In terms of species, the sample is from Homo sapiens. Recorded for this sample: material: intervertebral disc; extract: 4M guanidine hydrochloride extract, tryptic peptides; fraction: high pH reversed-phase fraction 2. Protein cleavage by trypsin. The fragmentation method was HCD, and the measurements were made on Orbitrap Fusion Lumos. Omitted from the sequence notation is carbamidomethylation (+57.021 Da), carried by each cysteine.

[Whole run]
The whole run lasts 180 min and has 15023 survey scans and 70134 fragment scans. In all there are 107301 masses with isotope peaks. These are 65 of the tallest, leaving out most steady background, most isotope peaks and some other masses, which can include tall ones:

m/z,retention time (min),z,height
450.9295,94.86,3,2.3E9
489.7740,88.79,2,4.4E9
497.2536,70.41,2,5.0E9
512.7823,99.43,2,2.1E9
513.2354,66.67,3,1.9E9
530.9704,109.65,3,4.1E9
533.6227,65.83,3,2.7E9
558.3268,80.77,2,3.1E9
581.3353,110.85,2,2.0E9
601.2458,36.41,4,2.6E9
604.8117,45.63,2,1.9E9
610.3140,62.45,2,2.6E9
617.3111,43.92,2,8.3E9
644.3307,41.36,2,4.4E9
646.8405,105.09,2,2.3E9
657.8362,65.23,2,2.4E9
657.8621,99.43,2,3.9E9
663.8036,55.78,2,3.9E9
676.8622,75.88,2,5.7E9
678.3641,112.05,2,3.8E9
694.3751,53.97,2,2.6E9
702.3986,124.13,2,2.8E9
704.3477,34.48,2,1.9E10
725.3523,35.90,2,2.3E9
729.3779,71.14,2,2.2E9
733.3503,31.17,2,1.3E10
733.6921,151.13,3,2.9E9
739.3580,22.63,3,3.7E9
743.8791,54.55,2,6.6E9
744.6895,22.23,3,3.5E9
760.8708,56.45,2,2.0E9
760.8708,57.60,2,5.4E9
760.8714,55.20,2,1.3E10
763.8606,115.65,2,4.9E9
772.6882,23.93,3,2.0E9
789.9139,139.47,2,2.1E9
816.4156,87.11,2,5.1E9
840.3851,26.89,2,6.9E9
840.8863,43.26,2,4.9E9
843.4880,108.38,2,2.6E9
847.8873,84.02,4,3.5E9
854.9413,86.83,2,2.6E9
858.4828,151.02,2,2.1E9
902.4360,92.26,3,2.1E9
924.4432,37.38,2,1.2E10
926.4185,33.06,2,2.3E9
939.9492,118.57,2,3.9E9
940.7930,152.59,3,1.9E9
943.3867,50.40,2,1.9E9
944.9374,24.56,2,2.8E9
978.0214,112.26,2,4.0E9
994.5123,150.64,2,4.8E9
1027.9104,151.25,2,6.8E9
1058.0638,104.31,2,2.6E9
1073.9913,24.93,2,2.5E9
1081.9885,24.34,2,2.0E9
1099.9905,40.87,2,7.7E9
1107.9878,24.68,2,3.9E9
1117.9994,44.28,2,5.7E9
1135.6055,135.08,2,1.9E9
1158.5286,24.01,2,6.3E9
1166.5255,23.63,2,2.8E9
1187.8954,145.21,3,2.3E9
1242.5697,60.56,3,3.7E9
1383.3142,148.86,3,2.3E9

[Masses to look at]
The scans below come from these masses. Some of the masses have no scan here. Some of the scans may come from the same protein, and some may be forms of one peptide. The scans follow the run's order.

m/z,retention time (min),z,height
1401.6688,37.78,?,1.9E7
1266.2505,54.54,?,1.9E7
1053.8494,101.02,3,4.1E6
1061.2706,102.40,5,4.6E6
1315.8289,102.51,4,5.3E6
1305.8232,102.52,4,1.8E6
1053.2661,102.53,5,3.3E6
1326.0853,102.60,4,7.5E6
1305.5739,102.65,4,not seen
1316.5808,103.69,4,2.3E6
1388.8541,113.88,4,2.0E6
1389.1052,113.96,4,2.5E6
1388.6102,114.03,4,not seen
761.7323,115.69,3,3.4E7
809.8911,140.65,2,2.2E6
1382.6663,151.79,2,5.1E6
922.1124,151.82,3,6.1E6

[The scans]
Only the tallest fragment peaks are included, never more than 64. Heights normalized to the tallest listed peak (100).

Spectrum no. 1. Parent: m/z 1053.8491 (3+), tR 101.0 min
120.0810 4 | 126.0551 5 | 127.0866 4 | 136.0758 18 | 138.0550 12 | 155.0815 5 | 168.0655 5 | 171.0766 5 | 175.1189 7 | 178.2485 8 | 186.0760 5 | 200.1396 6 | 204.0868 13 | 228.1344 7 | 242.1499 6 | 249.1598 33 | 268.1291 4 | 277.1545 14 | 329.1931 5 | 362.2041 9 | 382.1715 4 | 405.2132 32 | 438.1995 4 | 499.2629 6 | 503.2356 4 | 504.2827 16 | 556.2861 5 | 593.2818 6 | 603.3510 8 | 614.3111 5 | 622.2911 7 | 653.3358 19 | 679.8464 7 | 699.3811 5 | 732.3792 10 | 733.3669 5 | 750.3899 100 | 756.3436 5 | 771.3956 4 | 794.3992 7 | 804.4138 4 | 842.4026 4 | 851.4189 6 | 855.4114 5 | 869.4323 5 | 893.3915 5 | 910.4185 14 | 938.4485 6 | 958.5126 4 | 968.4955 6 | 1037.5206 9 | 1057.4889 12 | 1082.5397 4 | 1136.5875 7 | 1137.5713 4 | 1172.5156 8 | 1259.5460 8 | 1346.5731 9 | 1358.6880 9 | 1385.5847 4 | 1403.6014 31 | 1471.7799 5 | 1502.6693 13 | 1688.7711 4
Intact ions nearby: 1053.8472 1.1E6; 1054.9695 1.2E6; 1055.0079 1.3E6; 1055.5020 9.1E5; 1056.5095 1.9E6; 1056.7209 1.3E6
Candidate sequences:
1. YIQVVYLHNNNISVVGSSDFCPPGHNTK 99%
Protein: Decorin (DCN, P07585)
Ion assignments:
| m/z | ion |
|---|---|
| 120.0810 | imm(F) |
| 127.0866 | internal PG-CO |
| 136.0758 | imm(Y) |
| 155.0815 | internal PG |
| 200.1396 | internal QV-CO |
| 228.1344 | internal QV |
| 242.1499 | internal IQ |
| 249.1598 | a2 |
| 277.1545 | b2 |
| 362.2041 | y3 |
| 405.2132 | b3 |
| 499.2629 | y4 |
| 503.2356 | internal PPGHN |
| 504.2827 | b4 |
| 556.2861 | y5 |
| 603.3510 | b5 |
| 614.3111 | b10-NH3^2 |
| 653.3358 | y6 |
| 679.8464 | b11^2 |
| 732.3792 | y7-H2O |
| 733.3669 | y7-NH3 |
| 750.3899 | y7 |
| 771.3956 | b13-NH3^2 |
| 893.3915 | y8-NH3 |
| 910.4185 | y8 |
| 1057.4889 | y9 |
| 1172.5156 | y10 |
| 1259.5460 | y11 |
| 1346.5731 | y12 |
| 1358.6880 | b11 |
| 1385.5847 | y13-H2O |
| 1403.6014 | y13 |
| 1471.7799 | b12 |
| 1502.6693 | y14 |
| 1688.7711 | y16 |

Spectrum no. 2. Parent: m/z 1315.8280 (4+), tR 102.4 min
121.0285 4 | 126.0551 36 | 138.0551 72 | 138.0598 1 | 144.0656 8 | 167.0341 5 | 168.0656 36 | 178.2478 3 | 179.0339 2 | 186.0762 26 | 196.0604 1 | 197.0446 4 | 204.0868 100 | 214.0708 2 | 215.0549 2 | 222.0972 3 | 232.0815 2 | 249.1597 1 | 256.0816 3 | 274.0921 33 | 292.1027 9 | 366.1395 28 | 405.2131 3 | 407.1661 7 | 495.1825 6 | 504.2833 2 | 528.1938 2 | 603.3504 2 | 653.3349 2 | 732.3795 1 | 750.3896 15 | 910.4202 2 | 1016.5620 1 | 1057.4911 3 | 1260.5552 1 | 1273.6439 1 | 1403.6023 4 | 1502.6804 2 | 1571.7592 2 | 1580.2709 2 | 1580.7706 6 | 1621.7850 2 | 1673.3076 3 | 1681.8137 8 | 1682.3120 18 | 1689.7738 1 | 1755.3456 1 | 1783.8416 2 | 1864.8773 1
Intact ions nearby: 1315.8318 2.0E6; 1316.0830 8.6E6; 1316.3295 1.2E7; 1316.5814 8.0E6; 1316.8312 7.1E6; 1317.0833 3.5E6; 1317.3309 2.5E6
Candidate sequences:
1. YIQVVYLHNNNISVVGSSDFCPPGHNTK with an N-glycan of about 2101 Da, composition not settled 90%
Protein: Decorin (DCN, P07585)
Ion assignments:
| m/z | ion |
|---|---|
| 138.0551 | ox HexNAc fragment |
| 144.0656 | ox HexNAc fragment |
| 168.0656 | ox HexNAc-2H2O |
| 186.0762 | ox HexNAc-H2O |
| 204.0868 | ox HexNAc |
| 249.1597 | a2 |
| 274.0921 | ox NeuAc-H2O |
| 292.1027 | ox NeuAc |
| 366.1395 | ox HexHexNAc |
| 405.2131 | b3 |
| 504.2833 | b4 |
| 528.1938 | ox Hex2HexNAc |
| 603.3504 | b5 |
| 653.3349 | y6 |
| 732.3795 | y7-H2O |
| 750.3896 | y7 |
| 910.4202 | y8 |
| 1016.5620 | b8 |
| 1057.4911 | y9 |
| 1403.6023 | y13 |
| 1502.6804 | y14 |
| 1580.2709 | Y0^2 |
| 1580.7706 | Y0^2 13C |
| 1681.8137 | Y1^2 |
| 1682.3120 | Y1^2 13C |
| 1783.8416 | y17-H2O |

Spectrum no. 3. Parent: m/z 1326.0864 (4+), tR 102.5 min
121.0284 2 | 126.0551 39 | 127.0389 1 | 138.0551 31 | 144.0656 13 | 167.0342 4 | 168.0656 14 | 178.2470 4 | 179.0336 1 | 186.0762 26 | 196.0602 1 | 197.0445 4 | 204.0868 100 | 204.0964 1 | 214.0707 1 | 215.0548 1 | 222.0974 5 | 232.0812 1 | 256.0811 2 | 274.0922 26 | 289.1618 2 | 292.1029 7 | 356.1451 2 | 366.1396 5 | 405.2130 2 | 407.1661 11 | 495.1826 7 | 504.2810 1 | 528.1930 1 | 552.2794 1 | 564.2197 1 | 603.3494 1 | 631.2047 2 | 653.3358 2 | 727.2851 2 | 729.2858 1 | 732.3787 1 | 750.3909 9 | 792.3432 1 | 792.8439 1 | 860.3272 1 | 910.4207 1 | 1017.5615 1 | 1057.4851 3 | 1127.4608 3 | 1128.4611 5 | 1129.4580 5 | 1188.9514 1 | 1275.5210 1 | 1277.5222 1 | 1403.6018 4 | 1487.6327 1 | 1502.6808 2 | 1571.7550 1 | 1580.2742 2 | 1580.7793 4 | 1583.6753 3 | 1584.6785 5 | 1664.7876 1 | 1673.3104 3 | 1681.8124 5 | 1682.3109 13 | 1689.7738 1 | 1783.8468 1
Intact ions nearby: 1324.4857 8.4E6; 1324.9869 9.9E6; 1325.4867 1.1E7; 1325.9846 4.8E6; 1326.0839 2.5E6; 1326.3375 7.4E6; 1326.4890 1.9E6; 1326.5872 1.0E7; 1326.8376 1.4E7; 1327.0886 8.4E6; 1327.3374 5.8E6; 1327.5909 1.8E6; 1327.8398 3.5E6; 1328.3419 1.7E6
Candidate sequences:
1. YIQVVYLHNNNISVVGSSDFCPPGHNTK carrying about 2142 Da of N-glycan of unsettled composition 90%
Protein: Decorin (DCN, P07585)
Ion assignments:
| m/z | ion |
|---|---|
| 138.0551 | ox HexNAc fragment |
| 144.0656 | ox HexNAc fragment |
| 168.0656 | ox HexNAc-2H2O |
| 186.0762 | ox HexNAc-H2O |
| 204.0868 | ox HexNAc |
| 274.0922 | ox NeuAc-H2O |
| 292.1029 | ox NeuAc |
| 366.1396 | ox HexHexNAc |
| 405.2130 | b3 |
| 504.2810 | b4 |
| 528.1930 | ox Hex2HexNAc |
| 603.3494 | b5 |
| 653.3358 | y6 |
| 732.3787 | y7-H2O |
| 750.3909 | y7 |
| 910.4207 | y8 |
| 1057.4851 | y9 |
| 1403.6018 | y13 |
| 1502.6808 | y14 |
| 1580.2742 | Y0^2 |
| 1580.7793 | Y0^2 13C |
| 1681.8124 | Y1^2 |
| 1682.3109 | Y1^2 13C |
| 1783.8468 | y17-H2O |

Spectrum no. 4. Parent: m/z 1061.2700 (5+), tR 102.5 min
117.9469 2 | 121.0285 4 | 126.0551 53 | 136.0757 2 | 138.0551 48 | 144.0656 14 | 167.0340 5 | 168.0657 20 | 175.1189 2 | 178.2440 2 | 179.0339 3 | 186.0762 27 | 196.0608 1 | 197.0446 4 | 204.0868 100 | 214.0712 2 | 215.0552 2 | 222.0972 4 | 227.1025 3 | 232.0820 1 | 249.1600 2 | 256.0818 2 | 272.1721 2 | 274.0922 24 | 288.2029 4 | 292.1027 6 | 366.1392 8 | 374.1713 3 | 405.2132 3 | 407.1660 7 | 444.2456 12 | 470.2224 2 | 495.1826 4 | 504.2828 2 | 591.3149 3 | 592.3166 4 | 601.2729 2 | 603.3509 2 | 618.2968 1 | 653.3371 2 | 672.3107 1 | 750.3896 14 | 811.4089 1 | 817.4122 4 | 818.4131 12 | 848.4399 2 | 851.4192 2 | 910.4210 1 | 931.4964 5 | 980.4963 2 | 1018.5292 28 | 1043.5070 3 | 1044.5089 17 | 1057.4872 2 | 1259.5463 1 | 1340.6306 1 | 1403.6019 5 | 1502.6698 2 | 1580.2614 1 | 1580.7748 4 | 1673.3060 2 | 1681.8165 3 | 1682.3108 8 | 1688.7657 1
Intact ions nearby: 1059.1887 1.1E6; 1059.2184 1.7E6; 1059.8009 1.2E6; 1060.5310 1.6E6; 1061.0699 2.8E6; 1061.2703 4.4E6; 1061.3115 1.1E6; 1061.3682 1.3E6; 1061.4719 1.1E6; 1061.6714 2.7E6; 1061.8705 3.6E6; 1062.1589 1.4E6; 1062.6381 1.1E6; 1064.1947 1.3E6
Candidate sequences:
1. YIQVVYLHNNNISVVGSSDFCPPGHNTK with an N-glycan of about 2143 Da, composition not settled 90%
Protein: Decorin (DCN, P07585)
Ion assignments:
| m/z | ion |
|---|---|
| 136.0757 | imm(Y) |
| 138.0551 | ox HexNAc fragment |
| 144.0656 | ox HexNAc fragment |
| 168.0657 | ox HexNAc-2H2O |
| 186.0762 | ox HexNAc-H2O |
| 204.0868 | ox HexNAc |
| 249.1600 | a2 |
| 366.1392 | ox HexHexNAc |
| 405.2132 | b3 |
| 504.2828 | b4 |
| 603.3509 | b5 |
| 653.3371 | y6 |
| 750.3896 | y7 |
| 910.4210 | y8 |
| 1043.5070 | b19-NH3^2 |
| 1057.4872 | y9 |
| 1259.5463 | y11 |
| 1403.6019 | y13 |
| 1502.6698 | y14 |
| 1580.2614 | Y0^2 |
| 1580.7748 | Y0^2 13C |
| 1681.8165 | Y1^2 |
| 1682.3108 | Y1^2 13C |
| 1688.7657 | y16 |

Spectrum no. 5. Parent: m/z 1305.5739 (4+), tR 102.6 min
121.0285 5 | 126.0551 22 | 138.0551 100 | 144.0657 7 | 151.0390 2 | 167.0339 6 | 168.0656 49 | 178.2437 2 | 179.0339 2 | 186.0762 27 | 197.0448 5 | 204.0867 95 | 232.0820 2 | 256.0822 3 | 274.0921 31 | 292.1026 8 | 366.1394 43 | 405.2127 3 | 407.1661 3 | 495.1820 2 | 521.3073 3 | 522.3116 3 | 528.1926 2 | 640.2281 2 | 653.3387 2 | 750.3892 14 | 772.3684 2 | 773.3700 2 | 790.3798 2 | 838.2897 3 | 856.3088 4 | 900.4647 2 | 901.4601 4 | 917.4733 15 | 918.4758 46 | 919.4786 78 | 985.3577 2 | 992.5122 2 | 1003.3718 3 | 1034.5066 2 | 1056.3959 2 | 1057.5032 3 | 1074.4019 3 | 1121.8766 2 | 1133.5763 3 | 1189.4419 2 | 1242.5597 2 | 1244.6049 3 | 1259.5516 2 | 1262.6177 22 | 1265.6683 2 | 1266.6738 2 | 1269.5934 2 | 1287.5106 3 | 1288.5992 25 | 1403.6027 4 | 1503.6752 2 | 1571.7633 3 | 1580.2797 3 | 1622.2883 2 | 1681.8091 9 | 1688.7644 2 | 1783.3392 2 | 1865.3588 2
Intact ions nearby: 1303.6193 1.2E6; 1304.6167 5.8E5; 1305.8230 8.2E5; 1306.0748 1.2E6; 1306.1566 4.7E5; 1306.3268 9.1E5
Candidate sequences:
1. YIQVVYLHNNNISVVGSSDFCPPGHNTK plus an N-glycan near 2060 Da; its composition is open 90%
Protein: Decorin (DCN, P07585)
Ion assignments:
| m/z | ion |
|---|---|
| 138.0551 | ox HexNAc fragment |
| 144.0657 | ox HexNAc fragment |
| 168.0656 | ox HexNAc-2H2O |
| 186.0762 | ox HexNAc-H2O |
| 204.0867 | ox HexNAc |
| 274.0921 | ox NeuAc-H2O |
| 292.1026 | ox NeuAc |
| 366.1394 | ox HexHexNAc |
| 405.2127 | b3 |
| 528.1926 | ox Hex2HexNAc |
| 653.3387 | y6 |
| 750.3892 | y7 |
| 1057.5032 | y9 |
| 1259.5516 | y11 |
| 1403.6027 | y13 |
| 1580.2797 | Y0^2 |
| 1681.8091 | Y1^2 |
| 1688.7644 | y16 |
| 1783.3392 | Y2^2 |

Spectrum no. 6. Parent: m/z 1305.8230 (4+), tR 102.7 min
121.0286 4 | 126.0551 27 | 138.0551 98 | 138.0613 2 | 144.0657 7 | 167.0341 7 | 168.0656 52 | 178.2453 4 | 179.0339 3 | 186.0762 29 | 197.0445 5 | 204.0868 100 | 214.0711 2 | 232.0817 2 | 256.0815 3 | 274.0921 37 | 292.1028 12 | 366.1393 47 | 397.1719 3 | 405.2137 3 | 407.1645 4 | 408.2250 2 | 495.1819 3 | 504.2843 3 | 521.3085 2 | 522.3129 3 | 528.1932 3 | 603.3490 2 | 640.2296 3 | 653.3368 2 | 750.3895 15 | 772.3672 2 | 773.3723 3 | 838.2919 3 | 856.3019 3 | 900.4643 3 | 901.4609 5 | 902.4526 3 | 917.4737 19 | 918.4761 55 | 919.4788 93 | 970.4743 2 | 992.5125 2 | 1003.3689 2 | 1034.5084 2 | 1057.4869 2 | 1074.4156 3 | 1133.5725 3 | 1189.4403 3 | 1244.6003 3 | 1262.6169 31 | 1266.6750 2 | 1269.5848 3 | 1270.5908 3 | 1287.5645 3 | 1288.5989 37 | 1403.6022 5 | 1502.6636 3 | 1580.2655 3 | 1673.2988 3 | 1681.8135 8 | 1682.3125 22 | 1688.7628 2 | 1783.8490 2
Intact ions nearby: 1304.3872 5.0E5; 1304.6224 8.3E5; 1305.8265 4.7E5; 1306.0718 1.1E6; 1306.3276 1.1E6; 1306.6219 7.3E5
Candidate sequences:
1. YIQVVYLHNNNISVVGSSDFCPPGHNTK, glycosylated (about 2061 Da of glycan, composition uncertain) 90%
Protein: Decorin (DCN, P07585)
Ion assignments:
| m/z | ion |
|---|---|
| 138.0551 | ox HexNAc fragment |
| 144.0657 | ox HexNAc fragment |
| 168.0656 | ox HexNAc-2H2O |
| 186.0762 | ox HexNAc-H2O |
| 204.0868 | ox HexNAc |
| 366.1393 | ox HexHexNAc |
| 405.2137 | b3 |
| 504.2843 | b4 |
| 528.1932 | ox Hex2HexNAc |
| 603.3490 | b5 |
| 653.3368 | y6 |
| 750.3895 | y7 |
| 1057.4869 | y9 |
| 1270.5908 | y23-NH3^2 |
| 1403.6022 | y13 |
| 1502.6636 | y14 |
| 1580.2655 | Y0^2 |
| 1681.8135 | Y1^2 |
| 1682.3125 | Y1^2 13C |
| 1688.7628 | y16 |
| 1783.8490 | y17-H2O |

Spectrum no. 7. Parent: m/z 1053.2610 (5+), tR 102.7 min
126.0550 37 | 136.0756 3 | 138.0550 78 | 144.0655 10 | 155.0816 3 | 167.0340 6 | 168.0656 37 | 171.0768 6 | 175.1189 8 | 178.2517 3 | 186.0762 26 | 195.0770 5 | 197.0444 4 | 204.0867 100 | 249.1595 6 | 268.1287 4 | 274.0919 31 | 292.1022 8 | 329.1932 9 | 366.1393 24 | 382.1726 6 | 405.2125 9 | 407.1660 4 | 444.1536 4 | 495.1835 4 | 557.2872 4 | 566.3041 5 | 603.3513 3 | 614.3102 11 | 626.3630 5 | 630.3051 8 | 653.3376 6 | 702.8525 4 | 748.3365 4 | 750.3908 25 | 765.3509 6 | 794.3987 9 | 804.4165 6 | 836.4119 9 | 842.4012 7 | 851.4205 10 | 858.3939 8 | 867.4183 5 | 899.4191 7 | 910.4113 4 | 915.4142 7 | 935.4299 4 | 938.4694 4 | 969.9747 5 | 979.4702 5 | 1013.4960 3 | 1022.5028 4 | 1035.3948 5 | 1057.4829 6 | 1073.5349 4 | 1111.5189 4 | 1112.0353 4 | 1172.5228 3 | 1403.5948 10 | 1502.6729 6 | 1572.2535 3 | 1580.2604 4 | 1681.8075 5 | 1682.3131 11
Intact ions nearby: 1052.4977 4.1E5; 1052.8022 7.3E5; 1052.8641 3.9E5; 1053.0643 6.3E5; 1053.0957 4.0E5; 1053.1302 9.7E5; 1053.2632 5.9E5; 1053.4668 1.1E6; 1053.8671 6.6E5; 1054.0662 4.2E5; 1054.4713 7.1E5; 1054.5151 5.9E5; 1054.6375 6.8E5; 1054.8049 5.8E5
Candidate sequences:
1. YIQVVYLHNNNISVVGSSDFCPPGHNTK carrying about 2102 Da of N-glycan of unsettled composition, taking the precursor as the M+1 isotope peak 90%
Protein: Decorin (DCN, P07585)
Ion assignments:
| m/z | ion |
|---|---|
| 136.0756 | imm(Y) |
| 138.0550 | ox HexNAc fragment |
| 144.0655 | ox HexNAc fragment |
| 155.0816 | internal PG |
| 168.0656 | ox HexNAc-2H2O |
| 186.0762 | ox HexNAc-H2O |
| 204.0867 | ox HexNAc |
| 249.1595 | a2 |
| 366.1393 | ox HexHexNAc |
| 405.2125 | b3 |
| 557.2872 | b9-NH3^2 |
| 603.3513 | b5 |
| 614.3102 | b10-NH3^2 |
| 653.3376 | y6 |
| 750.3908 | y7 |
| 910.4113 | y8 |
| 1057.4829 | y9 |
| 1172.5228 | y10 |
| 1403.5948 | y13 |
| 1502.6729 | y14 |
| 1580.2604 | Y0^2 |
| 1681.8075 | Y1^2 |
| 1682.3131 | Y1^2 13C |

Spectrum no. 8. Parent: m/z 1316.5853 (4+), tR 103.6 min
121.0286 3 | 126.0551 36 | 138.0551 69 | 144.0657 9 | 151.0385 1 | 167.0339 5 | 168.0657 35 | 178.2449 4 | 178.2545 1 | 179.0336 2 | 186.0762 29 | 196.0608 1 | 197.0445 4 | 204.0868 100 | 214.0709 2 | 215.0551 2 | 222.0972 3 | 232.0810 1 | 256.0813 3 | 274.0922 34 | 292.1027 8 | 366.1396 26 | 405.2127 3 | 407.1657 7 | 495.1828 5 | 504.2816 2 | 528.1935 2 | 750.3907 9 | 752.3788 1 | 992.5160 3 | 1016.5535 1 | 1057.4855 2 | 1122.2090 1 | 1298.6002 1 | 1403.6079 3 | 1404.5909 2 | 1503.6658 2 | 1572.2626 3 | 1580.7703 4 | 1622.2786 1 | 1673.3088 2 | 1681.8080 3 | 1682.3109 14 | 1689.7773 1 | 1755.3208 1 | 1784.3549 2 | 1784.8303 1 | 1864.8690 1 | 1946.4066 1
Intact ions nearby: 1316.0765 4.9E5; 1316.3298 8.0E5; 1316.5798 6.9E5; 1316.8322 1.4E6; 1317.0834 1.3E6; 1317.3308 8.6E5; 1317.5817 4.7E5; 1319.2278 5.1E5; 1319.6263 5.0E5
Candidate sequences: none found

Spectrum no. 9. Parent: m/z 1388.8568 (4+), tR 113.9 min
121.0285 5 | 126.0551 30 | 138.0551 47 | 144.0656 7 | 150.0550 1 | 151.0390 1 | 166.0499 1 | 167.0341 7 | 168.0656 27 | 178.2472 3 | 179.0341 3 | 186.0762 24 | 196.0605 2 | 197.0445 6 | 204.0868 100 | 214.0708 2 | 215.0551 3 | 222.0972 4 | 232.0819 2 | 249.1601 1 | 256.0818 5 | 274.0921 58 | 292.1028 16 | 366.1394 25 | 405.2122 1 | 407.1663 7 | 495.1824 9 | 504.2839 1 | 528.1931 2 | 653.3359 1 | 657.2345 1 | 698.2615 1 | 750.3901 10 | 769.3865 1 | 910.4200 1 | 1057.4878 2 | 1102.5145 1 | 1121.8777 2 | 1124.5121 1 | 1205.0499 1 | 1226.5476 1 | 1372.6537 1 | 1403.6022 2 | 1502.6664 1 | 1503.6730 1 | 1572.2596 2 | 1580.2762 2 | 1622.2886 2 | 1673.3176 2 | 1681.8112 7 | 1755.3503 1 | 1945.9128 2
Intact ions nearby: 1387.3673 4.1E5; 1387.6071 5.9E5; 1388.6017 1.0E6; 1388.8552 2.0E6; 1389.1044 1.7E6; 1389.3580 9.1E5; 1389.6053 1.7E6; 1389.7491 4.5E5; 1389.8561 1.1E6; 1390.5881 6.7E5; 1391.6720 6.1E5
Candidate sequences:
1. YIQVVYLHNNNISVVGSSDFCPPGHNTK carrying about 2393 Da of N-glycan of unsettled composition 90%
Protein: Decorin (DCN, P07585)
Ion assignments:
| m/z | ion |
|---|---|
| 138.0551 | ox HexNAc fragment |
| 144.0656 | ox HexNAc fragment |
| 168.0656 | ox HexNAc-2H2O |
| 186.0762 | ox HexNAc-H2O |
| 204.0868 | ox HexNAc |
| 249.1601 | a2 |
| 274.0921 | ox NeuAc-H2O |
| 292.1028 | ox NeuAc |
| 366.1394 | ox HexHexNAc |
| 405.2122 | b3 |
| 504.2839 | b4 |
| 528.1931 | ox Hex2HexNAc |
| 653.3359 | y6 |
| 657.2345 | ox HexHexNAcNeuAc |
| 750.3901 | y7 |
| 910.4200 | y8 |
| 1057.4878 | y9 |
| 1403.6022 | y13 |
| 1502.6664 | y14 |
| 1503.6730 | y14 13C |
| 1580.2762 | Y0^2 |
| 1681.8112 | Y1^2 |

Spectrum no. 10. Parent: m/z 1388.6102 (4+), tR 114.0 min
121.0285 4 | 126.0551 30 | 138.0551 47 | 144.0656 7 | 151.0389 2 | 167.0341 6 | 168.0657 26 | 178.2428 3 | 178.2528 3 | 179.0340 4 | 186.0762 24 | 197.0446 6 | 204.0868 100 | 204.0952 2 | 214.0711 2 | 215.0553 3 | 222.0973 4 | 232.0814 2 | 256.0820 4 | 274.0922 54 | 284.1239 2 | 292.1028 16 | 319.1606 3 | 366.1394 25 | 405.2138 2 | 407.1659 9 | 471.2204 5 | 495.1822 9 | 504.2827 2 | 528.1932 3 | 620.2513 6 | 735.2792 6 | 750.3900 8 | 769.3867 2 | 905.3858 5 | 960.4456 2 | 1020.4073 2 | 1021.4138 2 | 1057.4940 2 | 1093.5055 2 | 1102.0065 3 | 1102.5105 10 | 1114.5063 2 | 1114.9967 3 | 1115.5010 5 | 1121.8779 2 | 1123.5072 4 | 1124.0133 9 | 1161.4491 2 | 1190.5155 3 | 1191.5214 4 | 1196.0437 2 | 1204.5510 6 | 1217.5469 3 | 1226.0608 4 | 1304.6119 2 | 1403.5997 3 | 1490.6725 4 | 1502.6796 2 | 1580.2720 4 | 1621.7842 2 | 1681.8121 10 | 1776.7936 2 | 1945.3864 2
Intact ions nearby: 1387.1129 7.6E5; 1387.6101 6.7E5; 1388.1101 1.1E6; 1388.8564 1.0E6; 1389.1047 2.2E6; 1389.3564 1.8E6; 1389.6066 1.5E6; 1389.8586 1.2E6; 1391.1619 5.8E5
Candidate sequences:
1. YIQVVYLHNNN[Glycan:HexNAc5Hex4Fuc1NeuAc2]ISVVGSSDFCPPGHNTK 90%
Protein: Decorin (DCN, P07585)
Ion assignments:
| m/z | ion |
|---|---|
| 138.0551 | ox HexNAc fragment |
| 144.0656 | ox HexNAc fragment |
| 168.0657 | ox HexNAc-2H2O |
| 186.0762 | ox HexNAc-H2O |
| 204.0868 | ox HexNAc |
| 274.0922 | ox NeuAc-H2O |
| 292.1028 | ox NeuAc |
| 366.1394 | ox HexHexNAc |
| 405.2138 | b3 |
| 504.2827 | b4 |
| 528.1932 | ox Hex2HexNAc |
| 750.3900 | y7 |
| 1057.4940 | y9 |
| 1403.5997 | y13 |
| 1502.6796 | y14 |
| 1580.2720 | Y0^2 |
| 1681.8121 | Y1^2 |
| 1945.3864 | Y4^2 |

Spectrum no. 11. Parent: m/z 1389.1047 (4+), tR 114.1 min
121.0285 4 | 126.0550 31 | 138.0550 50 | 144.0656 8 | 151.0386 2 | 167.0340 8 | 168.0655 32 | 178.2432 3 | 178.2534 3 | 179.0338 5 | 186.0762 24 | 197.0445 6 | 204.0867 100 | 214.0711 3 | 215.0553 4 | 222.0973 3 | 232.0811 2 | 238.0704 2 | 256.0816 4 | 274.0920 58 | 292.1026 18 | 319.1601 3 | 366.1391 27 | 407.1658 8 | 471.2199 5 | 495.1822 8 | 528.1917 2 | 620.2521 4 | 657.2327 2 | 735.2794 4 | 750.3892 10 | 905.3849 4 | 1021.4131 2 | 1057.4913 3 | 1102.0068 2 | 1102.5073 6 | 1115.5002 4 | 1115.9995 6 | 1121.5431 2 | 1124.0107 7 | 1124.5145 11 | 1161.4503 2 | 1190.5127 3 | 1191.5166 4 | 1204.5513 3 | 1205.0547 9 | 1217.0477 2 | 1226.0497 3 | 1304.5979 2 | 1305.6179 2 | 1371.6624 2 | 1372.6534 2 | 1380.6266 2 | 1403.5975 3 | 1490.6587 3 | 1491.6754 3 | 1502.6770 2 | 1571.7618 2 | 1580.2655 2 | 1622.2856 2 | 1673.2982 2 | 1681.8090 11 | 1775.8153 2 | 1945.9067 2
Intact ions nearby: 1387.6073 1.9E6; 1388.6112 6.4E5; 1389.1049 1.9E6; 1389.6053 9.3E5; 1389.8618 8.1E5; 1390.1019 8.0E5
Candidate sequences: none found

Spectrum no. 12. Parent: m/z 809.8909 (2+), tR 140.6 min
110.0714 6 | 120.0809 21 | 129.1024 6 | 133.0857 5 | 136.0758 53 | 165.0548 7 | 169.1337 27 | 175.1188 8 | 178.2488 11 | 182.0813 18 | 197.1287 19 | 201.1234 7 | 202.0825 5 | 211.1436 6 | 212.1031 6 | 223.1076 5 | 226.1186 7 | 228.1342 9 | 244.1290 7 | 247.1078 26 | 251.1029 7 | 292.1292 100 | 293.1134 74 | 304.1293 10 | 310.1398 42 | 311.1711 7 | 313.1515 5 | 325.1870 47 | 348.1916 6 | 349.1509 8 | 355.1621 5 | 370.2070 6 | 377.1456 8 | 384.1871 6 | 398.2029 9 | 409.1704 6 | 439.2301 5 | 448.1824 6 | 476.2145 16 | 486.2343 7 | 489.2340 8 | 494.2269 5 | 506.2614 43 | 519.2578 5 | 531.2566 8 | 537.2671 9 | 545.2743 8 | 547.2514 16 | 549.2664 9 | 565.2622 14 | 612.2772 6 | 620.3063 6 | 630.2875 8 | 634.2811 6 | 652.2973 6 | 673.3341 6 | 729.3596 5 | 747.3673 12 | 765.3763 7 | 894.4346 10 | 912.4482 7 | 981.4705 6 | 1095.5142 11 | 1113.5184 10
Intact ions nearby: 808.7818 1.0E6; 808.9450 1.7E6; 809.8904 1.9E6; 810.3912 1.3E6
Candidate sequences:
1. ASYSGVSLFSNPVQY 99%
Protein: Decorin (DCN, P07585)
Ion assignments:
| m/z | ion |
|---|---|
| 120.0809 | imm(F) |
| 136.0758 | imm(Y) |
| 169.1337 | internal PV-CO |
| 182.0813 | y1 |
| 197.1287 | internal PV |
| 201.1234 | internal SL |
| 202.0825 | internal SN |
| 212.1031 | internal NP |
| 223.1076 | internal SY-CO |
| 226.1186 | internal SGV-H2O |
| 228.1342 | internal VQ |
| 244.1290 | internal SGV |
| 251.1029 | internal SY |
| 292.1292 | y2-H2O |
| 293.1134 | y2-NH3 |
| 304.1293 | b3-H2O |
| 310.1398 | y2 |
| 311.1711 | internal NPV |
| 325.1870 | internal PVQ |
| 348.1916 | internal SLF |
| 349.1509 | internal FSN |
| 398.2029 | internal SNPV |
| 409.1704 | b4 |
| 439.2301 | internal NPVQ |
| 448.1824 | b5-H2O |
| 489.2340 | y4-NH3 |
| 506.2614 | y4 |
| 537.2671 | a6 |
| 547.2514 | b6-H2O |
| 565.2622 | b6 |
| 620.3063 | y5 |
| 634.2811 | b7-H2O |
| 652.2973 | b7 |
| 747.3673 | b8-H2O |
| 765.3763 | b8 |
| 894.4346 | b9-H2O |
| 912.4482 | b9 |
| 981.4705 | b10-H2O |
| 1095.5142 | b11-H2O |
| 1113.5184 | b11 |

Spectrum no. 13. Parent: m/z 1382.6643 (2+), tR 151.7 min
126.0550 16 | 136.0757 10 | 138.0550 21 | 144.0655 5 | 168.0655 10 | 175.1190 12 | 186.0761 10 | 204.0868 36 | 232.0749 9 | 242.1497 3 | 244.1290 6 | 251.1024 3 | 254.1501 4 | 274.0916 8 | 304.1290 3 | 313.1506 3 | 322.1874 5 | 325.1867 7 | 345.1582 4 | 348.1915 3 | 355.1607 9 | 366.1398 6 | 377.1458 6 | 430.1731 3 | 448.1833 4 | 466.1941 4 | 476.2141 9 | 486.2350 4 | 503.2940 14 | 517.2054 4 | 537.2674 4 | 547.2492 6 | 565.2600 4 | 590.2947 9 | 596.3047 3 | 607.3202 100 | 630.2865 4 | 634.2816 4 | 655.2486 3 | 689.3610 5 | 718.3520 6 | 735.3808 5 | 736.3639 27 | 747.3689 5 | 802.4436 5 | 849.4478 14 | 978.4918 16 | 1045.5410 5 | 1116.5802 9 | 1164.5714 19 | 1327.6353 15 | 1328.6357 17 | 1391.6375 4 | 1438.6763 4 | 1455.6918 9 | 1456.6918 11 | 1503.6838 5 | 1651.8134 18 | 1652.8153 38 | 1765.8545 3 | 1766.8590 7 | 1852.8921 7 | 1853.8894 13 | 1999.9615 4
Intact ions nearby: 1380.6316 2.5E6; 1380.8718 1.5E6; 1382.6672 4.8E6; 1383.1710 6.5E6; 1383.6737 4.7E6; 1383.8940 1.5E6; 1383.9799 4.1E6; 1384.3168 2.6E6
Compared with scan 12, the neutral mass is about 1145.55 Da heavier. The peaks in common include that scan's b6. Moved by the same mass: scan 12's y1 to 1327.6353 (y10 here), y2 to 1455.6918 (y11 here), y4 to 1651.8134 (y13 here), y5 to 1765.8545 (y14 here).
Candidate sequences:
1. ASYSGVSLFSNPVQYWEIQ[Deamidated]PSTFR 98%
Protein: Decorin (DCN, P07585)
Ion assignments:
| m/z | ion |
|---|---|
| 136.0757 | imm(Y) |
| 175.1190 | y1 |
| 244.1290 | internal SGV |
| 251.1024 | internal SY |
| 304.1290 | b3-H2O |
| 322.1874 | y2 |
| 325.1867 | internal PVQ |
| 348.1915 | internal SLF |
| 448.1833 | b5-H2O |
| 466.1941 | b5 |
| 537.2674 | a6 |
| 547.2492 | b6-H2O |
| 565.2600 | b6 |
| 590.2947 | y5-NH3 |
| 607.3202 | y5 |
| 634.2816 | b7-H2O |
| 718.3520 | y6-H2O |
| 736.3639 | y6 |
| 747.3689 | b8-H2O |
| 849.4478 | y7 |
| 978.4918 | y8 |
| 1164.5714 | y9 |
| 1327.6353 | y10 |
| 1328.6357 | y10 13C |
| 1438.6763 | y11-NH3 |
| 1455.6918 | y11 |
| 1456.6918 | y11 13C |
| 1651.8134 | y13 |
| 1765.8545 | y14 |
| 1852.8921 | y15 |
| 1853.8894 | y15 13C |
| 1999.9615 | y16 |

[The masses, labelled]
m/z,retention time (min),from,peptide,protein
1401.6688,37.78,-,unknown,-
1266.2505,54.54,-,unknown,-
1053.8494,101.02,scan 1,YIQVVYLHNNNISVVGSSDFCPPGHNTK,DCN
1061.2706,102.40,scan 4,YIQVVYLHNNNISVVGSSDFCPPGHNTK plus an N-glycan near 2143 Da; its composition is open,DCN
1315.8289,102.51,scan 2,YIQVVYLHNNNISVVGSSDFCPPGHNTK plus an N-glycan near 2101 Da; its composition is open,DCN
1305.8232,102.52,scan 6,"YIQVVYLHNNNISVVGSSDFCPPGHNTK, glycosylated (about 2061 Da of glycan, composition uncertain)",DCN
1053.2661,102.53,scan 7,"YIQVVYLHNNNISVVGSSDFCPPGHNTK with an N-glycan of about 2102 Da, composition not settled, taking the precursor as the M+1 isotope peak",DCN
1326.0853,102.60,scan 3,"YIQVVYLHNNNISVVGSSDFCPPGHNTK with an N-glycan of about 2142 Da, composition not settled",DCN
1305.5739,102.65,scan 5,YIQVVYLHNNNISVVGSSDFCPPGHNTK plus an N-glycan near 2060 Da; its composition is open,DCN
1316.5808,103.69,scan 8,unknown,-
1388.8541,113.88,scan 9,YIQVVYLHNNNISVVGSSDFCPPGHNTK plus an N-glycan near 2393 Da; its composition is open,DCN
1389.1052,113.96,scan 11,unknown,-
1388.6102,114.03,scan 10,YIQVVYLHNNN[Glycan:HexNAc5Hex4Fuc1NeuAc2]ISVVGSSDFCPPGHNTK,DCN
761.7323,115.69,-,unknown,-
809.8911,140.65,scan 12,ASYSGVSLFSNPVQY,DCN
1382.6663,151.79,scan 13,ASYSGVSLFSNPVQYWEIQ[Deamidated]PSTFR,DCN
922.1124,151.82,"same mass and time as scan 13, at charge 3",ASYSGVSLFSNPVQYWEIQ[Deamidated]PSTFR,DCN

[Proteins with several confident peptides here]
- Scans 1, 2, 3, 4, 5, 6, 7, 9, 10, 12 and 13: 3 peptides of Decorin (DCN, P07585). These scans cover residues 293-320 and 322-345 of its 359 residues.